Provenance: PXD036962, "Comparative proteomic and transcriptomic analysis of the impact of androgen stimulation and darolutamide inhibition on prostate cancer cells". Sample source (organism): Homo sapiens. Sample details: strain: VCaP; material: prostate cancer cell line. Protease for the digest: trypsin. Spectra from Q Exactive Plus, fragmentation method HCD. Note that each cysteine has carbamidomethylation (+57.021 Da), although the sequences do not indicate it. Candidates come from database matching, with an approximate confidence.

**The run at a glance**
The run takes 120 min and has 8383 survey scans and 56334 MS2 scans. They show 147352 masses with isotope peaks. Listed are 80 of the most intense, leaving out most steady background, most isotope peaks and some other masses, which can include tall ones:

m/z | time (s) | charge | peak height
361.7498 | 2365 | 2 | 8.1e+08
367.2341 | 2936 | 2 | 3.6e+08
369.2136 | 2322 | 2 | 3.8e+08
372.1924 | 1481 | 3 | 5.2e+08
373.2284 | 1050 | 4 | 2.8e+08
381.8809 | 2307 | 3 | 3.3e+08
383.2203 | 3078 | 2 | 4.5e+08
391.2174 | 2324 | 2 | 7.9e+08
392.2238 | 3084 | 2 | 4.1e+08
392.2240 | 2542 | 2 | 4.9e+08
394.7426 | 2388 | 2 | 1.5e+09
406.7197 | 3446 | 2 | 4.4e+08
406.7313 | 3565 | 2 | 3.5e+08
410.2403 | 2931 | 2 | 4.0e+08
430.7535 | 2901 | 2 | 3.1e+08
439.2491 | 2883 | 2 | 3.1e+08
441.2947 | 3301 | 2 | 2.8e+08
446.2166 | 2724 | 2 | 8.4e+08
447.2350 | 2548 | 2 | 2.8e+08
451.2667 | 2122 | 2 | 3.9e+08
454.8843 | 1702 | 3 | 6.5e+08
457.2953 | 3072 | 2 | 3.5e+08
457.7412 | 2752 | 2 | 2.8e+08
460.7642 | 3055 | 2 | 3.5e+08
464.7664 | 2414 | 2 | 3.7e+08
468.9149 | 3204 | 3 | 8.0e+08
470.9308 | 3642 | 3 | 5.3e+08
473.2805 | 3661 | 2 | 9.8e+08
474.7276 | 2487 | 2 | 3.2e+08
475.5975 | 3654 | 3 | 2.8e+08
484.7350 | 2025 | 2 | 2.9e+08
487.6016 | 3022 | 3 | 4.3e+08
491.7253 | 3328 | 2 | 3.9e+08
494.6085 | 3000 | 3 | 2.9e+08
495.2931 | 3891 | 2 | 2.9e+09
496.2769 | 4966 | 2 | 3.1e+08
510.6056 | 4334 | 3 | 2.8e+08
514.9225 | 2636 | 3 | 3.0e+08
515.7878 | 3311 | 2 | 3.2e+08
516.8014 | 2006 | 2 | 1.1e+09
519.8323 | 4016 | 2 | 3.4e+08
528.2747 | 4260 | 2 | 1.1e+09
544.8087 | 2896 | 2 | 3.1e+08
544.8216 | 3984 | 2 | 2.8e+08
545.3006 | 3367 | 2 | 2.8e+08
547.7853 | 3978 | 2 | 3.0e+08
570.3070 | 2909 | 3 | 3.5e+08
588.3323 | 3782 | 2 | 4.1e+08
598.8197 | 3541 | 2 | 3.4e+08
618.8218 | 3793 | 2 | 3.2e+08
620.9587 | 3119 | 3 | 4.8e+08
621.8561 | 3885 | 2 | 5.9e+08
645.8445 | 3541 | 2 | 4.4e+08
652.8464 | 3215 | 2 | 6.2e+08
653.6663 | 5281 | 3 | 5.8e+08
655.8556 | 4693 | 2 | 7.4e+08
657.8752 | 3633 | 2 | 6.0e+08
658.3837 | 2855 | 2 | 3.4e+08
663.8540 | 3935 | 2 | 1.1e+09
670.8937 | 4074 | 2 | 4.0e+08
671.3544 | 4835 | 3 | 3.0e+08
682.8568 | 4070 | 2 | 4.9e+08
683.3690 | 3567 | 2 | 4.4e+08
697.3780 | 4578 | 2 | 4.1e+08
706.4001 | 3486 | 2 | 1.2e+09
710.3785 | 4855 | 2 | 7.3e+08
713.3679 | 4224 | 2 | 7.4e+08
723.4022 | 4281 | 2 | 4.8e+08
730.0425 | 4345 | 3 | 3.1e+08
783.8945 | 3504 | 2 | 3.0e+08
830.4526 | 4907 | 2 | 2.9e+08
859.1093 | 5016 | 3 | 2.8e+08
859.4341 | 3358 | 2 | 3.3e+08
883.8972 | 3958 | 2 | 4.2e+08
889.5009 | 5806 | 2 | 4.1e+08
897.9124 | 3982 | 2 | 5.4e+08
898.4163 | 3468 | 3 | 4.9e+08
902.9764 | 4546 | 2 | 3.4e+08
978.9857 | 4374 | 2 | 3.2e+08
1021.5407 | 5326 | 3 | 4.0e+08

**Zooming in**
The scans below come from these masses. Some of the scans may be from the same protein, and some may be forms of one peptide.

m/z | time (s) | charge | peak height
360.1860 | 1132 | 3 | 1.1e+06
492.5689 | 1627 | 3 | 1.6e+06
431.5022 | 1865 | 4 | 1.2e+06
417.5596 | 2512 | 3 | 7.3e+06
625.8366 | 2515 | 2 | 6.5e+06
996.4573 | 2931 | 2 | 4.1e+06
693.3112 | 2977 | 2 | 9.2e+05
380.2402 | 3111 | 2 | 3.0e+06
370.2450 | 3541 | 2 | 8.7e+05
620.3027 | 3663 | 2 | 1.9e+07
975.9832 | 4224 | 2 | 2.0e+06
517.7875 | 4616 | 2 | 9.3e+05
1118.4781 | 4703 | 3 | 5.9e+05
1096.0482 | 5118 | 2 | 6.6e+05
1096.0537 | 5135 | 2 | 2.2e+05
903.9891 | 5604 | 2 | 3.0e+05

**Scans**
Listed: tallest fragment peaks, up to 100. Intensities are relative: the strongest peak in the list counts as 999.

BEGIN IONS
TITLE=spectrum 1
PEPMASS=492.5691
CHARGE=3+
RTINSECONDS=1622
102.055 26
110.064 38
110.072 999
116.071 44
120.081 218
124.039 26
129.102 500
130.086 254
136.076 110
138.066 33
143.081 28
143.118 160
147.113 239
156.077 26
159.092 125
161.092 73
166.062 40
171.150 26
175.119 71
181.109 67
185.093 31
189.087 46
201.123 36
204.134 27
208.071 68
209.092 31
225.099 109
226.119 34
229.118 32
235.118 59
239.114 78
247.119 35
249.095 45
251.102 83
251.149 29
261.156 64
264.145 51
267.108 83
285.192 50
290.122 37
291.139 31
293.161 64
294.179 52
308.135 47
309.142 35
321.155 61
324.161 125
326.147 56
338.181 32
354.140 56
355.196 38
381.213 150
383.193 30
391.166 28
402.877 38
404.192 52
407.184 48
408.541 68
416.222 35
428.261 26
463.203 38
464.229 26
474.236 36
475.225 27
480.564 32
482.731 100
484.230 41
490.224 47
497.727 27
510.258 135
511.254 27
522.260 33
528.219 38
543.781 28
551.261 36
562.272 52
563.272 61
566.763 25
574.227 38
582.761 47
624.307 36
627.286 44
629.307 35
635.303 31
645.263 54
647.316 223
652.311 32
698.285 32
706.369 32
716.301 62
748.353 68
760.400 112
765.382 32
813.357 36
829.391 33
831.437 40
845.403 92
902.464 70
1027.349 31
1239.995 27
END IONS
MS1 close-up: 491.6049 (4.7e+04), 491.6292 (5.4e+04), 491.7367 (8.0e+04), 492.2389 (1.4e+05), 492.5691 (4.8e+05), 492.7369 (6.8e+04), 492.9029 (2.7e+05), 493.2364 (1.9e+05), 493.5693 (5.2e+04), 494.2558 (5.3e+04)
Best candidate: TSHTM[Oxidation]AAIHESFK
Certainty: confident
Also possible: -
Peaks accounted for: y(1) at 147.113; y(2) at 294.179; y(3) at 381.213; y(4) at 510.258; y(5) at 647.316; y(5) 2+ at 324.161; y(6) at 760.400; y(7) at 831.437; y(7) 2+ at 416.222; y(8) at 902.464; b(2) at 189.087; b(3) at 326.147; b(5) at 574.227; b(6) at 645.263; b(7) at 716.301; b(8) at 829.391; y(1)-H2O at 129.102; y(1)-NH3 at 130.086; y(4)-NH3 2+ at 247.119; y(5)-H2O at 629.307; y(11)-H2O 2+ at 635.303; b(3)-H2O at 308.135; b(7)-H2O at 698.285; b(11)-H2O 2+ at 582.761; a(2) at 161.092; internal AA at 143.081; internal SH at 225.099; internal HT at 239.114; internal IH at 251.149; internal HE at 267.108; internal HES at 354.140; internal TM[Oxidation]AA at 391.166; E immonium at 102.055; H immonium at 110.072; F immonium at 120.081

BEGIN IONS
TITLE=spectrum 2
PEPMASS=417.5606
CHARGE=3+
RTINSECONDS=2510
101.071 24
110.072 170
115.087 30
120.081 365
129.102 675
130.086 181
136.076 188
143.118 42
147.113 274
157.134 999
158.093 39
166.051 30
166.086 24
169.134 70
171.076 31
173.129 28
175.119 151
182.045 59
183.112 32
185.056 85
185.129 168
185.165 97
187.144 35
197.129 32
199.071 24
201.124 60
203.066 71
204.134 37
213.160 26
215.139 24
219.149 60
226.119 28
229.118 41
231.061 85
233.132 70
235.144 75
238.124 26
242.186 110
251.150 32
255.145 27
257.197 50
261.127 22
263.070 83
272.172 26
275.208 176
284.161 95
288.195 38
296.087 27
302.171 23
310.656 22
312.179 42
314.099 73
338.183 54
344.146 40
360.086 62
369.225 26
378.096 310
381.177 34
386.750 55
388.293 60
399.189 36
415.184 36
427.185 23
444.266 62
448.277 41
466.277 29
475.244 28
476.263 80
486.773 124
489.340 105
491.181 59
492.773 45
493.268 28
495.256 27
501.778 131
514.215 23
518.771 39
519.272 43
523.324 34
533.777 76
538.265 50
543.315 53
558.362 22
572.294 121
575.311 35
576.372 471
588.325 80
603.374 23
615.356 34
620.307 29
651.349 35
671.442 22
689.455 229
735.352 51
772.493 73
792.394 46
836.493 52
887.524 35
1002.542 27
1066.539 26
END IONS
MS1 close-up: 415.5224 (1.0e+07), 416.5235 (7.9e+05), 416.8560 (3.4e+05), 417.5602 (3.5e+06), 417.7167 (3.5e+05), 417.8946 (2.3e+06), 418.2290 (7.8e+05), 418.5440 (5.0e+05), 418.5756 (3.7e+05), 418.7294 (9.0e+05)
Best candidate: ALDDM[Oxidation]ISTLKK
Certainty: confident
Also possible: -
Peaks accounted for: y(1) at 147.113; y(2) at 275.208; y(3) at 388.293; y(4) at 489.340; y(5) at 576.372; y(6) at 689.455; y(7) at 836.493; y(8) 2+ at 476.263; y(9) at 1066.539; y(9) 2+ at 533.777; b(2) at 185.129; b(4) at 415.184; y(1)-H2O at 129.102; y(1)-NH3 at 130.086; y(2)-H2O at 257.197; y(5)-H2O at 558.362; y(6)-H2O at 671.442; y(7)-CH4SO at 772.493; y(8)-CH4SO at 887.524; y(8)-CH4SO 2+ at 444.266; y(9)-CH4SO at 1002.542; y(9)-CH4SO 2+ at 501.778; a(2) at 157.134; internal IST-H2O at 284.161; internal IST at 302.171; internal LDD at 344.146; internal DDM[Oxidation] at 378.096; internal LDDM[Oxidation] at 491.181

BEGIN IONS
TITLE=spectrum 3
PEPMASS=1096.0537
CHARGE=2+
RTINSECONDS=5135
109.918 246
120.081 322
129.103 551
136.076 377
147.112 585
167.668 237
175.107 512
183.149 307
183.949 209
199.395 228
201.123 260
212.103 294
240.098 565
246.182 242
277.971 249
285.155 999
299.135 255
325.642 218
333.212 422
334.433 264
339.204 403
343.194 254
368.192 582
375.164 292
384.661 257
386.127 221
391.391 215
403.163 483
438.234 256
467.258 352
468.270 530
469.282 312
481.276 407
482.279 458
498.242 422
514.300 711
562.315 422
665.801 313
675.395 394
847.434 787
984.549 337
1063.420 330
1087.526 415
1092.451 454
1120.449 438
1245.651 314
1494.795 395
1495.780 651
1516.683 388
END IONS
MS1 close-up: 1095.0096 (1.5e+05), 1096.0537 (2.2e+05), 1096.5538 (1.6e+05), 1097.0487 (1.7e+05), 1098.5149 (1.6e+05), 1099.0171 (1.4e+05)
Best candidate: no reliable match

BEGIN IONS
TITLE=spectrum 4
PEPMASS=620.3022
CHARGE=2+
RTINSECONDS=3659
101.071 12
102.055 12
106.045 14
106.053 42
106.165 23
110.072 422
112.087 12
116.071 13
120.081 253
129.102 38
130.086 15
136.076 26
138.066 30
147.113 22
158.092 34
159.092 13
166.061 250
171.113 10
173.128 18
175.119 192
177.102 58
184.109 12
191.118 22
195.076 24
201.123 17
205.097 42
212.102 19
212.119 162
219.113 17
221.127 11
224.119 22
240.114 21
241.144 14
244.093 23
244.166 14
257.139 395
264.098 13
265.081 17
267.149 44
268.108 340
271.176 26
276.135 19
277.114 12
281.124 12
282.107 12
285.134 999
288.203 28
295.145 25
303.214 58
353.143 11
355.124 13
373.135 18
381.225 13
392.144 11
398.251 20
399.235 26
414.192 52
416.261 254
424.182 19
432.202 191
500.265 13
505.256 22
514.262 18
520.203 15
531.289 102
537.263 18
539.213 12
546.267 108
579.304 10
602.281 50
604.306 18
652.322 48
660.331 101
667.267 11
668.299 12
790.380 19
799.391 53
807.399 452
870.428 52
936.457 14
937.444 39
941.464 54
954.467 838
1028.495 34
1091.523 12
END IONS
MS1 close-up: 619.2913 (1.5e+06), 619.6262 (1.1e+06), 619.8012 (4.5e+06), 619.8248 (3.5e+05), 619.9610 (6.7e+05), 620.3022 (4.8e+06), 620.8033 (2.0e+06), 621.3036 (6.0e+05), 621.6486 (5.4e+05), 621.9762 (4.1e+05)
Best candidate: NPSAAFFCVAR
Certainty: fairly confident
Also possible: -
Peaks accounted for: y(1) at 175.119; y(4) at 505.256; y(5) at 652.322; y(6) at 799.391; y(7) at 870.428; y(8) at 941.464; y(9) at 1028.495; b(2) at 212.102; y(1)-NH3 at 158.092; b(2)-NH3 at 195.076; b(3)-H2O at 281.124; b(3)-NH3 at 282.107; b(4)-NH3 at 353.143; b(5)-NH3 at 424.182; a(2) at 184.109; R-NH3 immonium at 112.087; F immonium at 120.081
Likely interfering peptide: FHFFEDQLR, charge 2, m/z 619.80; its peaks: b(2) at 285.134; y(2) at 288.203; y(3) at 416.261; b(3) at 432.202; y(4) at 531.289; y(5) at 660.331; y(6) at 807.399; y(7) at 954.467; y(8) at 1091.523

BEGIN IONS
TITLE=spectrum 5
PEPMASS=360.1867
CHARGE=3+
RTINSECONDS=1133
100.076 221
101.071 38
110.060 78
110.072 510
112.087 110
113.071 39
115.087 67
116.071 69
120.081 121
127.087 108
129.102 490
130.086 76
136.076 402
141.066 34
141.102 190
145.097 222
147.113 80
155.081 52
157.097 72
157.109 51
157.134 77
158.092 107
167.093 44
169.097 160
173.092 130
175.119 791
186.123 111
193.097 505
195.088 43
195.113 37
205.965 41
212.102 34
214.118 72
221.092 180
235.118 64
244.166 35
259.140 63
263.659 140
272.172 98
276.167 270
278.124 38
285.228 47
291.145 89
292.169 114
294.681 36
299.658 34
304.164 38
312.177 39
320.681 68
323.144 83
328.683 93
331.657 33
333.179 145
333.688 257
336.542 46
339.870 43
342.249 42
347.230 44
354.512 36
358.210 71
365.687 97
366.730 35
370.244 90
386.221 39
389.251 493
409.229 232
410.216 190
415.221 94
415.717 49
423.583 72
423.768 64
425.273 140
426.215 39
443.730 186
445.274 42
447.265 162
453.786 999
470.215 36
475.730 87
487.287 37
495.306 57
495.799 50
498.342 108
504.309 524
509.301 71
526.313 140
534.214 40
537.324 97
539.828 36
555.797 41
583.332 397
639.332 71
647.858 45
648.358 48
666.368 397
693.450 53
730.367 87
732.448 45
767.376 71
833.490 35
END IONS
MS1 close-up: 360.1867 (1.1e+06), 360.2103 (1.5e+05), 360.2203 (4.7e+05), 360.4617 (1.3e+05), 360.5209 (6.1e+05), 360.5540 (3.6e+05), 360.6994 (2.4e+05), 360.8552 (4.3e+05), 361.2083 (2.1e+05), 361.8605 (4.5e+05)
Best candidate: KGYM[Oxidation]GHLTR
Certainty: confident
Also possible: -
Peaks accounted for: y(1) at 175.119; y(2) at 276.167; y(3) at 389.251; y(4) at 526.313; y(4) 2+ at 263.659; y(5) at 583.332; y(5) 2+ at 292.169; y(6) at 730.367; y(6) 2+ at 365.687; y(8) 2+ at 475.730; b(2) at 186.123; y(1)-H2O at 157.109; y(1)-NH3 at 158.092; y(2)-NH3 at 259.140; y(6)-CH4SO at 666.368; y(6)-CH4SO 2+ at 333.688; y(8)-CH4SO 2+ at 443.730; b(2)-NH3 at 169.097; precursor-NH3 3+ at 354.512; H immonium at 110.072; R-NH3 immonium at 112.087; Y immonium at 136.076

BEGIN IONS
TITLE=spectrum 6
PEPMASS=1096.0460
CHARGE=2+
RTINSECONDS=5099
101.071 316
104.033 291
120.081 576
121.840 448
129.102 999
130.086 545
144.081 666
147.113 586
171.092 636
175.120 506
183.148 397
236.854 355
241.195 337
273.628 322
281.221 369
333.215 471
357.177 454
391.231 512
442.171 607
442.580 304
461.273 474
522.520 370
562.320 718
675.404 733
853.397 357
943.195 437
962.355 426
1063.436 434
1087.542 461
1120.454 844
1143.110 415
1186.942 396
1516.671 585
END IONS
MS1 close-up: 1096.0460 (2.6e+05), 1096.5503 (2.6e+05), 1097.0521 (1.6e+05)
Best candidate: unassigned

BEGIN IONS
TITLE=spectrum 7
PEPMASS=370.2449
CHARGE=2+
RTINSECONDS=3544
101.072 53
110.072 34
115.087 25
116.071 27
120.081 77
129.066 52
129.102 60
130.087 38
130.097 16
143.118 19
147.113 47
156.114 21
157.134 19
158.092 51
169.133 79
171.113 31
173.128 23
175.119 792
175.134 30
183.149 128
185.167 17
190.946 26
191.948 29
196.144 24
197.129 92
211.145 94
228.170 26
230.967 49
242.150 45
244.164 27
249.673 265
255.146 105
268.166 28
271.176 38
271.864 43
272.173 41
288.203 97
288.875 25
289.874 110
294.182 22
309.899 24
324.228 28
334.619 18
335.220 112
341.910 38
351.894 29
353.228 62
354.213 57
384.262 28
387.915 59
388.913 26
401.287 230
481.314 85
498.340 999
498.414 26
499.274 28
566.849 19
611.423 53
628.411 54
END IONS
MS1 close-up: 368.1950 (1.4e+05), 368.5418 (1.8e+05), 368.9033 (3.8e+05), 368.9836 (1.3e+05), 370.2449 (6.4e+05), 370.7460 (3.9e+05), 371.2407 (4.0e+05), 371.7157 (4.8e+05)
Best candidate: GALPLLR
Certainty: confident
Also possible: -
Peaks accounted for: y(1) at 175.119; y(2) at 288.203; y(3) at 401.287; y(4) at 498.340; y(4) 2+ at 249.673; y(5) at 611.423; b(2) at 129.066; b(3) at 242.150; y(1)-NH3 at 158.092; y(2)-NH3 at 271.176; y(3)-NH3 at 384.262; y(4)-NH3 at 481.314; a(2) at 101.072; internal LP-CO at 183.149; internal LP at 211.145; internal LPL at 324.228

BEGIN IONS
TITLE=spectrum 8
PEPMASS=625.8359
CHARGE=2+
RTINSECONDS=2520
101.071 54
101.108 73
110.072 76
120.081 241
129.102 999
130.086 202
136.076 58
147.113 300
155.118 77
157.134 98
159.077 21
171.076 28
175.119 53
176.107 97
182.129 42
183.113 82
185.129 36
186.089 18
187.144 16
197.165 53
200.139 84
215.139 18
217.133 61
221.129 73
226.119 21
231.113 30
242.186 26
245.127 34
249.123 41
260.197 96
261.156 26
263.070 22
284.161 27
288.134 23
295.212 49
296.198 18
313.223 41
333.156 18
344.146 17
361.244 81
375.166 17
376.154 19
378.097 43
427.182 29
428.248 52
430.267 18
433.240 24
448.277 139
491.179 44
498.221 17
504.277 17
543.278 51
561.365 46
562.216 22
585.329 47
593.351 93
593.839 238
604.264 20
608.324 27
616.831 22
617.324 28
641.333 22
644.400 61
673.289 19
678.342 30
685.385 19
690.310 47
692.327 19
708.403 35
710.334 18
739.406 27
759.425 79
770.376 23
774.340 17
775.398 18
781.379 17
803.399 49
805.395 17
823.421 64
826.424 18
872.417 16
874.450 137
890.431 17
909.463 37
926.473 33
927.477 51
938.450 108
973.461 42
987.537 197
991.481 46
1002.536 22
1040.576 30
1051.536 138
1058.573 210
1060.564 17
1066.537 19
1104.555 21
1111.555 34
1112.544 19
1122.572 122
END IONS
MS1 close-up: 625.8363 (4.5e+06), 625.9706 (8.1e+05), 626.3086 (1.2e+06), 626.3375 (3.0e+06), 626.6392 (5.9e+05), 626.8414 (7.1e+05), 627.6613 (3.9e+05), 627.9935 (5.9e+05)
Best candidate: KALDDM[Oxidation]ISTLK
Certainty: confident
Also possible: -
Peaks accounted for: y(1) at 147.113; y(2) at 260.197; y(3) at 361.244; y(4) at 448.277; y(5) at 561.365; y(6) at 708.403; y(7) at 823.421; y(8) at 938.450; y(9) at 1051.536; y(10) at 1122.572; b(2) at 200.139; b(3) at 313.223; b(4) at 428.248; b(5) at 543.278; b(6) at 690.310; b(7) at 803.399; b(8) at 890.431; b(9) at 991.481; b(10) at 1104.555; y(1)-H2O at 129.102; y(1)-NH3 at 130.086; y(2)-H2O at 242.186; y(4)-H2O at 430.267; y(6)-CH4SO at 644.400; y(7)-CH4SO at 759.425; y(8)-CH4SO at 874.450; y(9)-CH4SO at 987.537; y(10)-CH4SO at 1058.573; b(2)-H2O at 182.129; b(2)-NH3 at 183.113; b(3)-H2O at 295.212; b(3)-NH3 at 296.198; b(6)-NH3 at 673.289; b(8)-H2O at 872.417; b(9)-CH4SO at 927.477; b(9)-H2O at 973.461; a(1) at 101.108; a(7) at 775.398; precursor-CH4SO 2+ at 593.839; precursor-H2O 2+ at 616.831; precursor-NH3 2+ at 617.324; internal LDD at 344.146; internal DM[Oxidation]I at 376.154; internal DDM[Oxidation] at 378.097; internal LDDM[Oxidation] at 491.179
Likely interfering peptide: FTGSQPFGQGVEHATANK, charge 3, m/z 625.97; its peaks: b(2) at 249.123; y(2) at 261.156; y(4) at 433.240; y(5) at 504.277; y(6) at 641.333; y(7) at 770.376; y(9) at 926.473; y(11) at 1111.555

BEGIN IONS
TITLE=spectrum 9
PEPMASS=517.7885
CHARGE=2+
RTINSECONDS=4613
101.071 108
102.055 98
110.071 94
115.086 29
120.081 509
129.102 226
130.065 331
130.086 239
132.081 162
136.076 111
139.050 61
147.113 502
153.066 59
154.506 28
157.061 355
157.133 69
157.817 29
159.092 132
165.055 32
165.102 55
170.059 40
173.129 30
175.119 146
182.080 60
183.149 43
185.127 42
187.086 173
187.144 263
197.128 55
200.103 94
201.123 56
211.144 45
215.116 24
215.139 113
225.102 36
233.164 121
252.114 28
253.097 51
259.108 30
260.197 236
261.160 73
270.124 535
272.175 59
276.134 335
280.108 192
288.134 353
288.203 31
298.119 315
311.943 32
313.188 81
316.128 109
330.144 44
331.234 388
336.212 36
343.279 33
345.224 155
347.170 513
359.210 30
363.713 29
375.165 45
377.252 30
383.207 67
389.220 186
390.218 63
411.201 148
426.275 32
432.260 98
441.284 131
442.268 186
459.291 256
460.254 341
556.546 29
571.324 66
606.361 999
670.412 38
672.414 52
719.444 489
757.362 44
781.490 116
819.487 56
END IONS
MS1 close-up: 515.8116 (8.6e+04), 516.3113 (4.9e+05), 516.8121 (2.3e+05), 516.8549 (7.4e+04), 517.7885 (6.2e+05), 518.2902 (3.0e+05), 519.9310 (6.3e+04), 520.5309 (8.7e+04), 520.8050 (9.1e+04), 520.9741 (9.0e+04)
Best candidate: EWIFQAIK
Certainty: confident
Also possible: -
Peaks accounted for: y(1) at 147.113; y(2) at 260.197; y(3) at 331.234; y(4) at 459.291; y(5) at 606.361; y(6) at 719.444; b(2) at 316.128; y(1)-H2O at 129.102; y(1)-NH3 at 130.086; y(4)-H2O at 441.284; y(4)-NH3 at 442.268; b(2)-H2O at 298.119; b(3)-H2O at 411.201; b(6)-H2O at 757.362; a(1) at 102.055; a(2) at 288.134; internal AI-CO at 157.133; internal AI at 185.127; internal QA at 200.103; internal IF-CO at 233.164; internal IF at 261.160; internal FQ at 276.134; internal QAI at 313.188; internal FQA at 347.170; internal IFQ at 389.220; internal IFQA at 460.254; Q immonium at 101.071; F immonium at 120.081; W immonium at 159.092

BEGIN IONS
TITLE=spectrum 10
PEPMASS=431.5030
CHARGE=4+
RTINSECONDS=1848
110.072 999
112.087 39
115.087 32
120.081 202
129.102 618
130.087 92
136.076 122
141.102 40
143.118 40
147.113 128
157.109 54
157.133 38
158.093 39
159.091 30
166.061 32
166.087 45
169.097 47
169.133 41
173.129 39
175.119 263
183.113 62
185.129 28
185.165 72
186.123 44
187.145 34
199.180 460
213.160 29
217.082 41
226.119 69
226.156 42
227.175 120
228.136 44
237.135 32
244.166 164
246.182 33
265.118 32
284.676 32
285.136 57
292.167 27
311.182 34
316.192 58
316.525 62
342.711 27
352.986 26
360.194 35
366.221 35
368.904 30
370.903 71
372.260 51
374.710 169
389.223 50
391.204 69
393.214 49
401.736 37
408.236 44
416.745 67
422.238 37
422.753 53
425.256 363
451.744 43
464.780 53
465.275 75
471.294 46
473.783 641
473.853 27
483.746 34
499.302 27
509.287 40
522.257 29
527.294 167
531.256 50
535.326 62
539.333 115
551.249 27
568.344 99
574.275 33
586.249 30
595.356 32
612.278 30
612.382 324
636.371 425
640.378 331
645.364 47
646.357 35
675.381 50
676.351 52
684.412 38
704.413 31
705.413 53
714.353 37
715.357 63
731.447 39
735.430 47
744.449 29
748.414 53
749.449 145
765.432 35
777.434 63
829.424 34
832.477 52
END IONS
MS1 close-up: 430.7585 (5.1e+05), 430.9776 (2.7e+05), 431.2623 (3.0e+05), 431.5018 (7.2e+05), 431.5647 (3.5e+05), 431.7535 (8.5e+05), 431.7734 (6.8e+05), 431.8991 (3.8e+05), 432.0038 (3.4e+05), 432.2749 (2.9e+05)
Best candidate: RPVSSIHPPGRPPAVR
Certainty: fairly confident
Also possible: -
Peaks accounted for: y(1) at 175.119; y(5) at 539.333; y(8) 2+ at 425.256; y(9) 2+ at 473.783; y(9) 3+ at 316.192; y(14) 2+ at 735.430; b(5) at 527.294; b(6) at 640.378; b(7) at 777.434; b(7) 2+ at 389.223; b(8) 3+ at 292.167; y(1)-H2O at 157.109; y(1)-NH3 at 158.093; y(8)-NH3 at 832.477; y(8)-NH3 2+ at 416.745; y(9)-NH3 2+ at 465.275; b(2)-NH3 at 237.135; b(5)-H2O at 509.287; a(5) at 499.302; a(6) at 612.382; internal PGR at 311.182; internal PPGR at 408.236; H immonium at 110.072; R-NH3 immonium at 112.087; y(9) 3+ M+1 at 316.525

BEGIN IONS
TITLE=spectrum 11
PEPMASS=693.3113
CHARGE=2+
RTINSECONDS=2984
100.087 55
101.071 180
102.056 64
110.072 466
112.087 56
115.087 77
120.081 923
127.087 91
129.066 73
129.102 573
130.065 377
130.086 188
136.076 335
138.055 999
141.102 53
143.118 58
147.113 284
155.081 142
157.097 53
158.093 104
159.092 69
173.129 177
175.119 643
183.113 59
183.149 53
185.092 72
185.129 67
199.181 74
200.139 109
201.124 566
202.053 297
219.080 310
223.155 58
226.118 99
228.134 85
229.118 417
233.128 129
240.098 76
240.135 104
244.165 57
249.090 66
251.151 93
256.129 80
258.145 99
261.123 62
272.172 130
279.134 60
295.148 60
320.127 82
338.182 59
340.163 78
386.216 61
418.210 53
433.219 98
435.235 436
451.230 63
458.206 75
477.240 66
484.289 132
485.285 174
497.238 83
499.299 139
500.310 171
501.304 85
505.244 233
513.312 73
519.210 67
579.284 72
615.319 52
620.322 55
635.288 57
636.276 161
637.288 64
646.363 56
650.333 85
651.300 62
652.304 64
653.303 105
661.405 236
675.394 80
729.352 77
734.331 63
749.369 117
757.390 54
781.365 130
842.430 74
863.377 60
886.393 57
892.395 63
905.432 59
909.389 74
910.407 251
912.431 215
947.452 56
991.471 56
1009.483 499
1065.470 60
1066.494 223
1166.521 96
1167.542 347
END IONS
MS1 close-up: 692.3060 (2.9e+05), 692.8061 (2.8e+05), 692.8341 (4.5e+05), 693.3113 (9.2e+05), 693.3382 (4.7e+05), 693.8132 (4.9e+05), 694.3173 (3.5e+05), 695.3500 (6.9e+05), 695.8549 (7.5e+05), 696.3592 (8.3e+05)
Best candidate: AM[Oxidation]TGVEQW[Dioxidation]PYR
Certainty: fairly confident
Also possible: -
Peaks accounted for: y(1) at 175.119; y(2) at 338.182; y(3) at 435.235; y(4) at 653.303; y(5) at 781.365; y(6) at 910.407; y(7) at 1009.483; y(7) 2+ at 505.244; y(8) at 1066.494; y(9) at 1167.542; b(2) at 219.080; b(3) at 320.127; y(1)-NH3 at 158.093; y(3)-NH3 at 418.210; y(4)-NH3 at 636.276; y(6)-H2O at 892.395; y(7)-H2O at 991.471; b(2)-CH4SO at 155.081; b(3)-CH4SO at 256.129; b(5)-H2O at 458.206; internal TGV-H2O at 240.135; internal TGV at 258.145; Q immonium at 101.071; E immonium at 102.056; R-NH3 immonium at 112.087; Y immonium at 136.076; W immonium at 159.092

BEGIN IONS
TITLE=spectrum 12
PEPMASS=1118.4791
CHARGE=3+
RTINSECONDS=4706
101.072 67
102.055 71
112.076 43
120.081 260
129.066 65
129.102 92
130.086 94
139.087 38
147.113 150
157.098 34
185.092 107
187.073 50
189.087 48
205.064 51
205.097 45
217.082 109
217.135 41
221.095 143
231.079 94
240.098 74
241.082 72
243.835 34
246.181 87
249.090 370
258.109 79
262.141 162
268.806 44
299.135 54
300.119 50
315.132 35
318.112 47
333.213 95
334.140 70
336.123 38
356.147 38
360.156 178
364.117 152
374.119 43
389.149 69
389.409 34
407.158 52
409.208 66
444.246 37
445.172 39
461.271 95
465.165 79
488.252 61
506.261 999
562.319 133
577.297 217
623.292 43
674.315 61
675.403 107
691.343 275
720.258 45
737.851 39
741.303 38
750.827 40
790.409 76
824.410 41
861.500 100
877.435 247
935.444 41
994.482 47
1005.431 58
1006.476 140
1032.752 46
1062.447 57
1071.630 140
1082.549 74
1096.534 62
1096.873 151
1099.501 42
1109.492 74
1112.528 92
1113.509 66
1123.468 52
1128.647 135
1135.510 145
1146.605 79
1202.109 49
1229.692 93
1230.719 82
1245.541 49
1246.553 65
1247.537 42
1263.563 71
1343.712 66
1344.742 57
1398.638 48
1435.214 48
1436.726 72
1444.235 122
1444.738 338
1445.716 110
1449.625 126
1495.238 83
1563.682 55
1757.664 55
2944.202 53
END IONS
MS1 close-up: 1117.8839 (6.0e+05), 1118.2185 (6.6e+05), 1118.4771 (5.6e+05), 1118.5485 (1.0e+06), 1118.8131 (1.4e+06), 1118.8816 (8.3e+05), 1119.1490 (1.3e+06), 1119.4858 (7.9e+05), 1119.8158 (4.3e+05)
Best candidate: M[Oxidation]TSAFIDHFGFNDEEFGEQEESVNAPFDK
Certainty: confident
Also possible: -
Peaks accounted for: y(1) at 147.113; y(2) at 262.141; y(3) at 409.208; y(4) at 506.261; y(5) at 577.297; y(6) at 691.343; y(7) at 790.409; y(8) at 877.435; y(9) at 1006.476; y(10) at 1135.510; y(11) at 1263.563; y(13) at 1449.625; b(2) at 249.090; b(3) at 336.123; b(4) at 407.158; b(10) at 1123.468; y(1)-H2O at 129.102; y(1)-NH3 at 130.086; y(4)-H2O at 488.252; y(6)-NH3 at 674.315; y(11)-NH3 at 1246.553; y(11)-H2O 2+ at 623.292; b(2)-CH4SO at 185.092; b(2)-H2O at 231.079; b(3)-H2O at 318.112; b(4)-H2O at 389.149; b(13)-H2O 2+ at 741.303; a(2) at 221.095; internal GE at 187.073; internal TS at 189.087; internal FG at 205.097; internal ES at 217.082; internal EQ-H2O at 240.098; internal EQ at 258.109; internal GEQ at 315.132; internal EFG at 334.140; internal PFD at 360.156; internal DEE at 374.119; Q immonium at 101.072; E immonium at 102.055; F immonium at 120.081

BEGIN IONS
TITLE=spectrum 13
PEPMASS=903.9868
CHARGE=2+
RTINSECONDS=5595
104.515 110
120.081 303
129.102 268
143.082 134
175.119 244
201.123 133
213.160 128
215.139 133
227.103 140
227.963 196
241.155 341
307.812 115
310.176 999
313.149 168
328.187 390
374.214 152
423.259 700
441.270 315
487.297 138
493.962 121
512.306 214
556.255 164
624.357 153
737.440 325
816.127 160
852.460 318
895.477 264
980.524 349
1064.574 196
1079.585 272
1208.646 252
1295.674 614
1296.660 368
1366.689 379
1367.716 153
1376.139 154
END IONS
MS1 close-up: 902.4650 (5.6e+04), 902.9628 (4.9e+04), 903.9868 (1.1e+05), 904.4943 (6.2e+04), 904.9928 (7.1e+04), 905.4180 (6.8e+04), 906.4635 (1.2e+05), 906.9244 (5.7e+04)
Best candidate: [Formyl]-LVSLASEVQDLHLAQR
Certainty: fairly confident
Also possible: -
Peaks accounted for: y(1) at 175.119; y(3) at 374.214; y(4) at 487.297; y(5) at 624.357; y(6) at 737.440; y(7) at 852.460; y(8) at 980.524; y(9) at 1079.585; y(10) at 1208.646; y(11) at 1295.674; y(12) at 1366.689; b(2) at 241.155; b(3) at 328.187; b(4) at 441.270; b(5) at 512.306; b(3)-H2O at 310.176; b(4)-H2O at 423.259; a(2) at 213.160; precursor-NH3 2+ at 895.477; internal SL at 201.123

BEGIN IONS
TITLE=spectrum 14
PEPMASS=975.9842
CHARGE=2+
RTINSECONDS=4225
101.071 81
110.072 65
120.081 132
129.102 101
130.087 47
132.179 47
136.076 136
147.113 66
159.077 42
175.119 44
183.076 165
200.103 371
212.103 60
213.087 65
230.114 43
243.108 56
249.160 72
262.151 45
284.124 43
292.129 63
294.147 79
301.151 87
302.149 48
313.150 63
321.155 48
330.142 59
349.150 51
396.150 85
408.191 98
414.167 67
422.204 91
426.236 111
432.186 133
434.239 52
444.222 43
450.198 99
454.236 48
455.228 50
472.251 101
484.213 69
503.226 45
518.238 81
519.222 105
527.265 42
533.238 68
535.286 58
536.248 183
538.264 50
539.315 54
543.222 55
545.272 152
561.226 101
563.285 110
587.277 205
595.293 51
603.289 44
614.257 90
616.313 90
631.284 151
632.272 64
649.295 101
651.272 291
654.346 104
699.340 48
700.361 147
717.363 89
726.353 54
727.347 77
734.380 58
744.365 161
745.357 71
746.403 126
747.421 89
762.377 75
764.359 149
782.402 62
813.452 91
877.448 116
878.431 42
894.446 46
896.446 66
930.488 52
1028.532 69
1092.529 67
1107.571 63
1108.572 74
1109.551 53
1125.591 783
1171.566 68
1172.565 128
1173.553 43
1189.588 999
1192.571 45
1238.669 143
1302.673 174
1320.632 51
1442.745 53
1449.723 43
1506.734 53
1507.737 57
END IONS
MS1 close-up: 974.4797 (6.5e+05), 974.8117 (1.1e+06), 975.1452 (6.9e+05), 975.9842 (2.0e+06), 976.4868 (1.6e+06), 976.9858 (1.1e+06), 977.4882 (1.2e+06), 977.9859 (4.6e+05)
Best candidate: AQTGSGFLPSQLLDQNM[Oxidation]K
Certainty: confident
Also possible: -
Peaks accounted for: y(1) at 147.113; y(2) at 294.147; y(3) at 408.191; y(4) at 536.248; y(5) at 651.272; y(6) at 764.359; y(7) at 877.448; y(9) at 1092.529; y(10) at 1189.588; y(10) 2+ at 595.293; y(11) at 1302.673; y(12) at 1449.723; b(2) at 200.103; b(3) at 301.151; b(7) at 649.295; b(8) at 762.377; y(1)-H2O at 129.102; y(1)-NH3 at 130.087; y(4)-CH4SO at 472.251; y(4)-H2O at 518.238; y(4)-NH3 at 519.222; y(5)-CH4SO at 587.277; y(6)-CH4SO at 700.361; y(9)-CH4SO at 1028.532; y(9)-NH3 2+ at 538.264; y(10)-CH4SO at 1125.591; y(10)-H2O at 1171.566; y(10)-NH3 at 1172.565; y(11)-CH4SO at 1238.669; b(2)-NH3 at 183.076; b(3)-NH3 at 284.124; b(6)-H2O at 484.213; b(7)-H2O at 631.284; b(7)-NH3 at 632.272; b(8)-H2O at 744.365; b(8)-NH3 at 745.357; a(8) at 734.380; internal TG at 159.077; internal QT-H2O at 212.103; internal QT at 230.114; internal QN at 243.108; internal SGF at 292.129; internal PSQ at 313.150; internal GSGF at 349.150; internal LPSQ at 426.236; internal PSQLL at 539.315; internal PSQLLD at 654.346; Q immonium at 101.071; F immonium at 120.081

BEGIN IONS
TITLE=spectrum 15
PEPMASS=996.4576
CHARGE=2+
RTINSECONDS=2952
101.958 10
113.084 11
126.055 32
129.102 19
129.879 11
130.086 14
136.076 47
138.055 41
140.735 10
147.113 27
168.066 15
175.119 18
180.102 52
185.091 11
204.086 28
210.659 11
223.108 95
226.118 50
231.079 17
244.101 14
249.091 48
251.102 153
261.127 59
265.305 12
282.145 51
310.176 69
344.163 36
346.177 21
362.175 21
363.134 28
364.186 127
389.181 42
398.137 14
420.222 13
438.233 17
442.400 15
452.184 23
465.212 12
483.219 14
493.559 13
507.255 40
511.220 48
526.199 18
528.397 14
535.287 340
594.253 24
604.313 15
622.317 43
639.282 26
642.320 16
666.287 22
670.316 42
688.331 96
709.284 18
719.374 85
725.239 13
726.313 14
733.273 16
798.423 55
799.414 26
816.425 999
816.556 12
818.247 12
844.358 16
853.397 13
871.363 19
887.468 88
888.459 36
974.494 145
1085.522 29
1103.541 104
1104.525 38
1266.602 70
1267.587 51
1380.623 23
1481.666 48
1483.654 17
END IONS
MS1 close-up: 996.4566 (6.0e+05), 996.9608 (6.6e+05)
Best candidate: SYLM[Oxidation]TNYESAPPSPQYK
Certainty: confident
Also possible: -
Peaks accounted for: y(1) at 147.113; y(2) at 310.176; y(3) at 438.233; y(4) at 535.287; y(5) at 622.317; y(6) at 719.374; y(7) at 816.425; y(8) at 887.468; y(9) at 974.494; y(10) at 1103.541; y(11) at 1266.602; y(12) at 1380.623; y(13) at 1481.666; b(2) at 251.102; b(3) at 364.186; b(4) at 511.220; b(6) at 726.313; y(1)-H2O at 129.102; y(1)-NH3 at 130.086; y(3)-H2O at 420.222; y(5)-H2O at 604.313; y(7)-H2O at 798.423; y(10)-H2O at 1085.522; b(3)-H2O at 346.177; b(5)-H2O at 594.253; b(6)-NH3 at 709.284; b(7)-H2O at 871.363; a(2) at 223.108; internal PS at 185.091; internal PQ at 226.118; internal M[Oxidation]T-H2O at 231.079; internal M[Oxidation]T at 249.091; internal LM[Oxidation] at 261.127; internal PPS at 282.145; internal LM[Oxidation]T-H2O at 344.163; internal LM[Oxidation]T at 362.175; internal M[Oxidation]TN at 363.134; internal PQY at 389.181; internal PPSPQ at 507.255; internal M[Oxidation]TNY at 526.199; internal PPSPQY at 670.316; Y immonium at 136.076

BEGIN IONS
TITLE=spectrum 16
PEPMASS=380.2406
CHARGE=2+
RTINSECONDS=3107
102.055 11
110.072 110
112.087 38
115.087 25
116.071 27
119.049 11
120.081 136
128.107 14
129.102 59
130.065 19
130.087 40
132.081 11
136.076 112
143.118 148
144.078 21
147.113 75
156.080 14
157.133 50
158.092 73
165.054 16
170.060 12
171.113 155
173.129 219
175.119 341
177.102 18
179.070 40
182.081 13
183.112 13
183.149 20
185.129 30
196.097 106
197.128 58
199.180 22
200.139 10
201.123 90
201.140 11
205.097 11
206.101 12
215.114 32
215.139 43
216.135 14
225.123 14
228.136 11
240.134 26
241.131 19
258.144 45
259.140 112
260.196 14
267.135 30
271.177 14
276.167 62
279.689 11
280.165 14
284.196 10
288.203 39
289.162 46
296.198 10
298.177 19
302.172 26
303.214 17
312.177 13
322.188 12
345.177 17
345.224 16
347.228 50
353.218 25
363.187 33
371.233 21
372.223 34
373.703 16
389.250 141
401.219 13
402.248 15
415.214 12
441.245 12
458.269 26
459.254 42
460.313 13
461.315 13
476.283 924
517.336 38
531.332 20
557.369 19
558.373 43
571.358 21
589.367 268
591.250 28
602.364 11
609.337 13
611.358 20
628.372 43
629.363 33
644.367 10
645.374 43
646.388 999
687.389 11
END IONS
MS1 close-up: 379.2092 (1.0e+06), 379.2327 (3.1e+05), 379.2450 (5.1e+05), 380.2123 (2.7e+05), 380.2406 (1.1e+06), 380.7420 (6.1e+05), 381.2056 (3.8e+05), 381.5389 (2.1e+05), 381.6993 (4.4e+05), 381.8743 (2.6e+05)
Best candidate: LGISLTR
Certainty: fairly confident
Also possible: IGISLTR [doubtful]
Peaks accounted for under the best match: y(1) at 175.119; y(2) at 276.167; y(3) at 389.250; y(4) at 476.283; y(5) at 589.367; y(6) at 646.388; b(2) at 171.113; b(3) at 284.196; b(4) at 371.233; y(1)-NH3 at 158.092; y(2)-NH3 at 259.140; y(3)-NH3 at 372.223; y(4)-H2O at 458.269; y(4)-NH3 at 459.254; y(5)-H2O at 571.358; y(6)-H2O at 628.372; y(6)-NH3 at 629.363; b(4)-H2O at 353.218; a(2) at 143.118; internal IS-CO at 173.129; internal IS-H2O at 183.112; internal LT-H2O at 197.128; internal IS at 201.123; internal LT at 215.139; internal GIS-H2O at 240.134; internal GIS at 258.144; internal SLT at 302.172; R-NH3 immonium at 112.087

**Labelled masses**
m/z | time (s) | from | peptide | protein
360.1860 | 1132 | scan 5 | KGYM[Oxidation]GHLTR | PPP6R1
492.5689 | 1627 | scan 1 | TSHTM[Oxidation]AAIHESFK | ICA1
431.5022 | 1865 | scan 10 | RPVSSIHPPGRPPAVR | DNM2
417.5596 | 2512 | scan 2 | ALDDM[Oxidation]ISTLKK | CCT3
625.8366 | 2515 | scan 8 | KALDDM[Oxidation]ISTLK | CCT3
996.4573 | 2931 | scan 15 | SYLM[Oxidation]TNYESAPPSPQYK | GGCT
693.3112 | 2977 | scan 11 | AM[Oxidation]TGVEQW[Dioxidation]PYR | CCT3
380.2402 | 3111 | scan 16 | LGISLTR | PNPLA2 (or a close relative)
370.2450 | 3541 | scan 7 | GALPLLR | SLC12A9 (or a close relative)
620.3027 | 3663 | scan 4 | NPSAAFFCVAR | GGCT
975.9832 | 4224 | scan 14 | AQTGSGFLPSQLLDQNM[Oxidation]K | ICA1
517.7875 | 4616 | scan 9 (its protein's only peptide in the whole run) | EWIFQAIK | HPN (rests on one peptide)
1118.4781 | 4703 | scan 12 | M[Oxidation]TSAFIDHFGFNDEEFGEQEESVNAPFDK | PPP6R1
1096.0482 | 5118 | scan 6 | unknown | -
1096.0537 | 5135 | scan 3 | unknown | -
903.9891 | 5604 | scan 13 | [Formyl]-LVSLASEVQDLHLAQR | MBOAT7

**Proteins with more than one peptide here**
- Scans 1 and 14: 2 peptides of Islet cell autoantigen 1 (ICA1, Q05084). These scans cover residues 245-257 and 419-436 of its 483 residues.
- Scans 2, 8 and 11: 3 peptides of T-complex protein 1 subunit gamma (CCT3, P49368). These scans cover residues 128-139 and 428-438 of its 545 residues.
- Scans 4 and 15: 2 peptides of Gamma-glutamylcyclotransferase (GGCT, O75223). These scans cover residues 35-45 and 124-140 of its 188 residues.
- Scans 5 and 12: 2 peptides of Serine/threonine-protein phosphatase 6 regulatory subunit 1 (PPP6R1, Q9UPN7). These scans cover residues 461-469 and 561-589 of its 881 residues.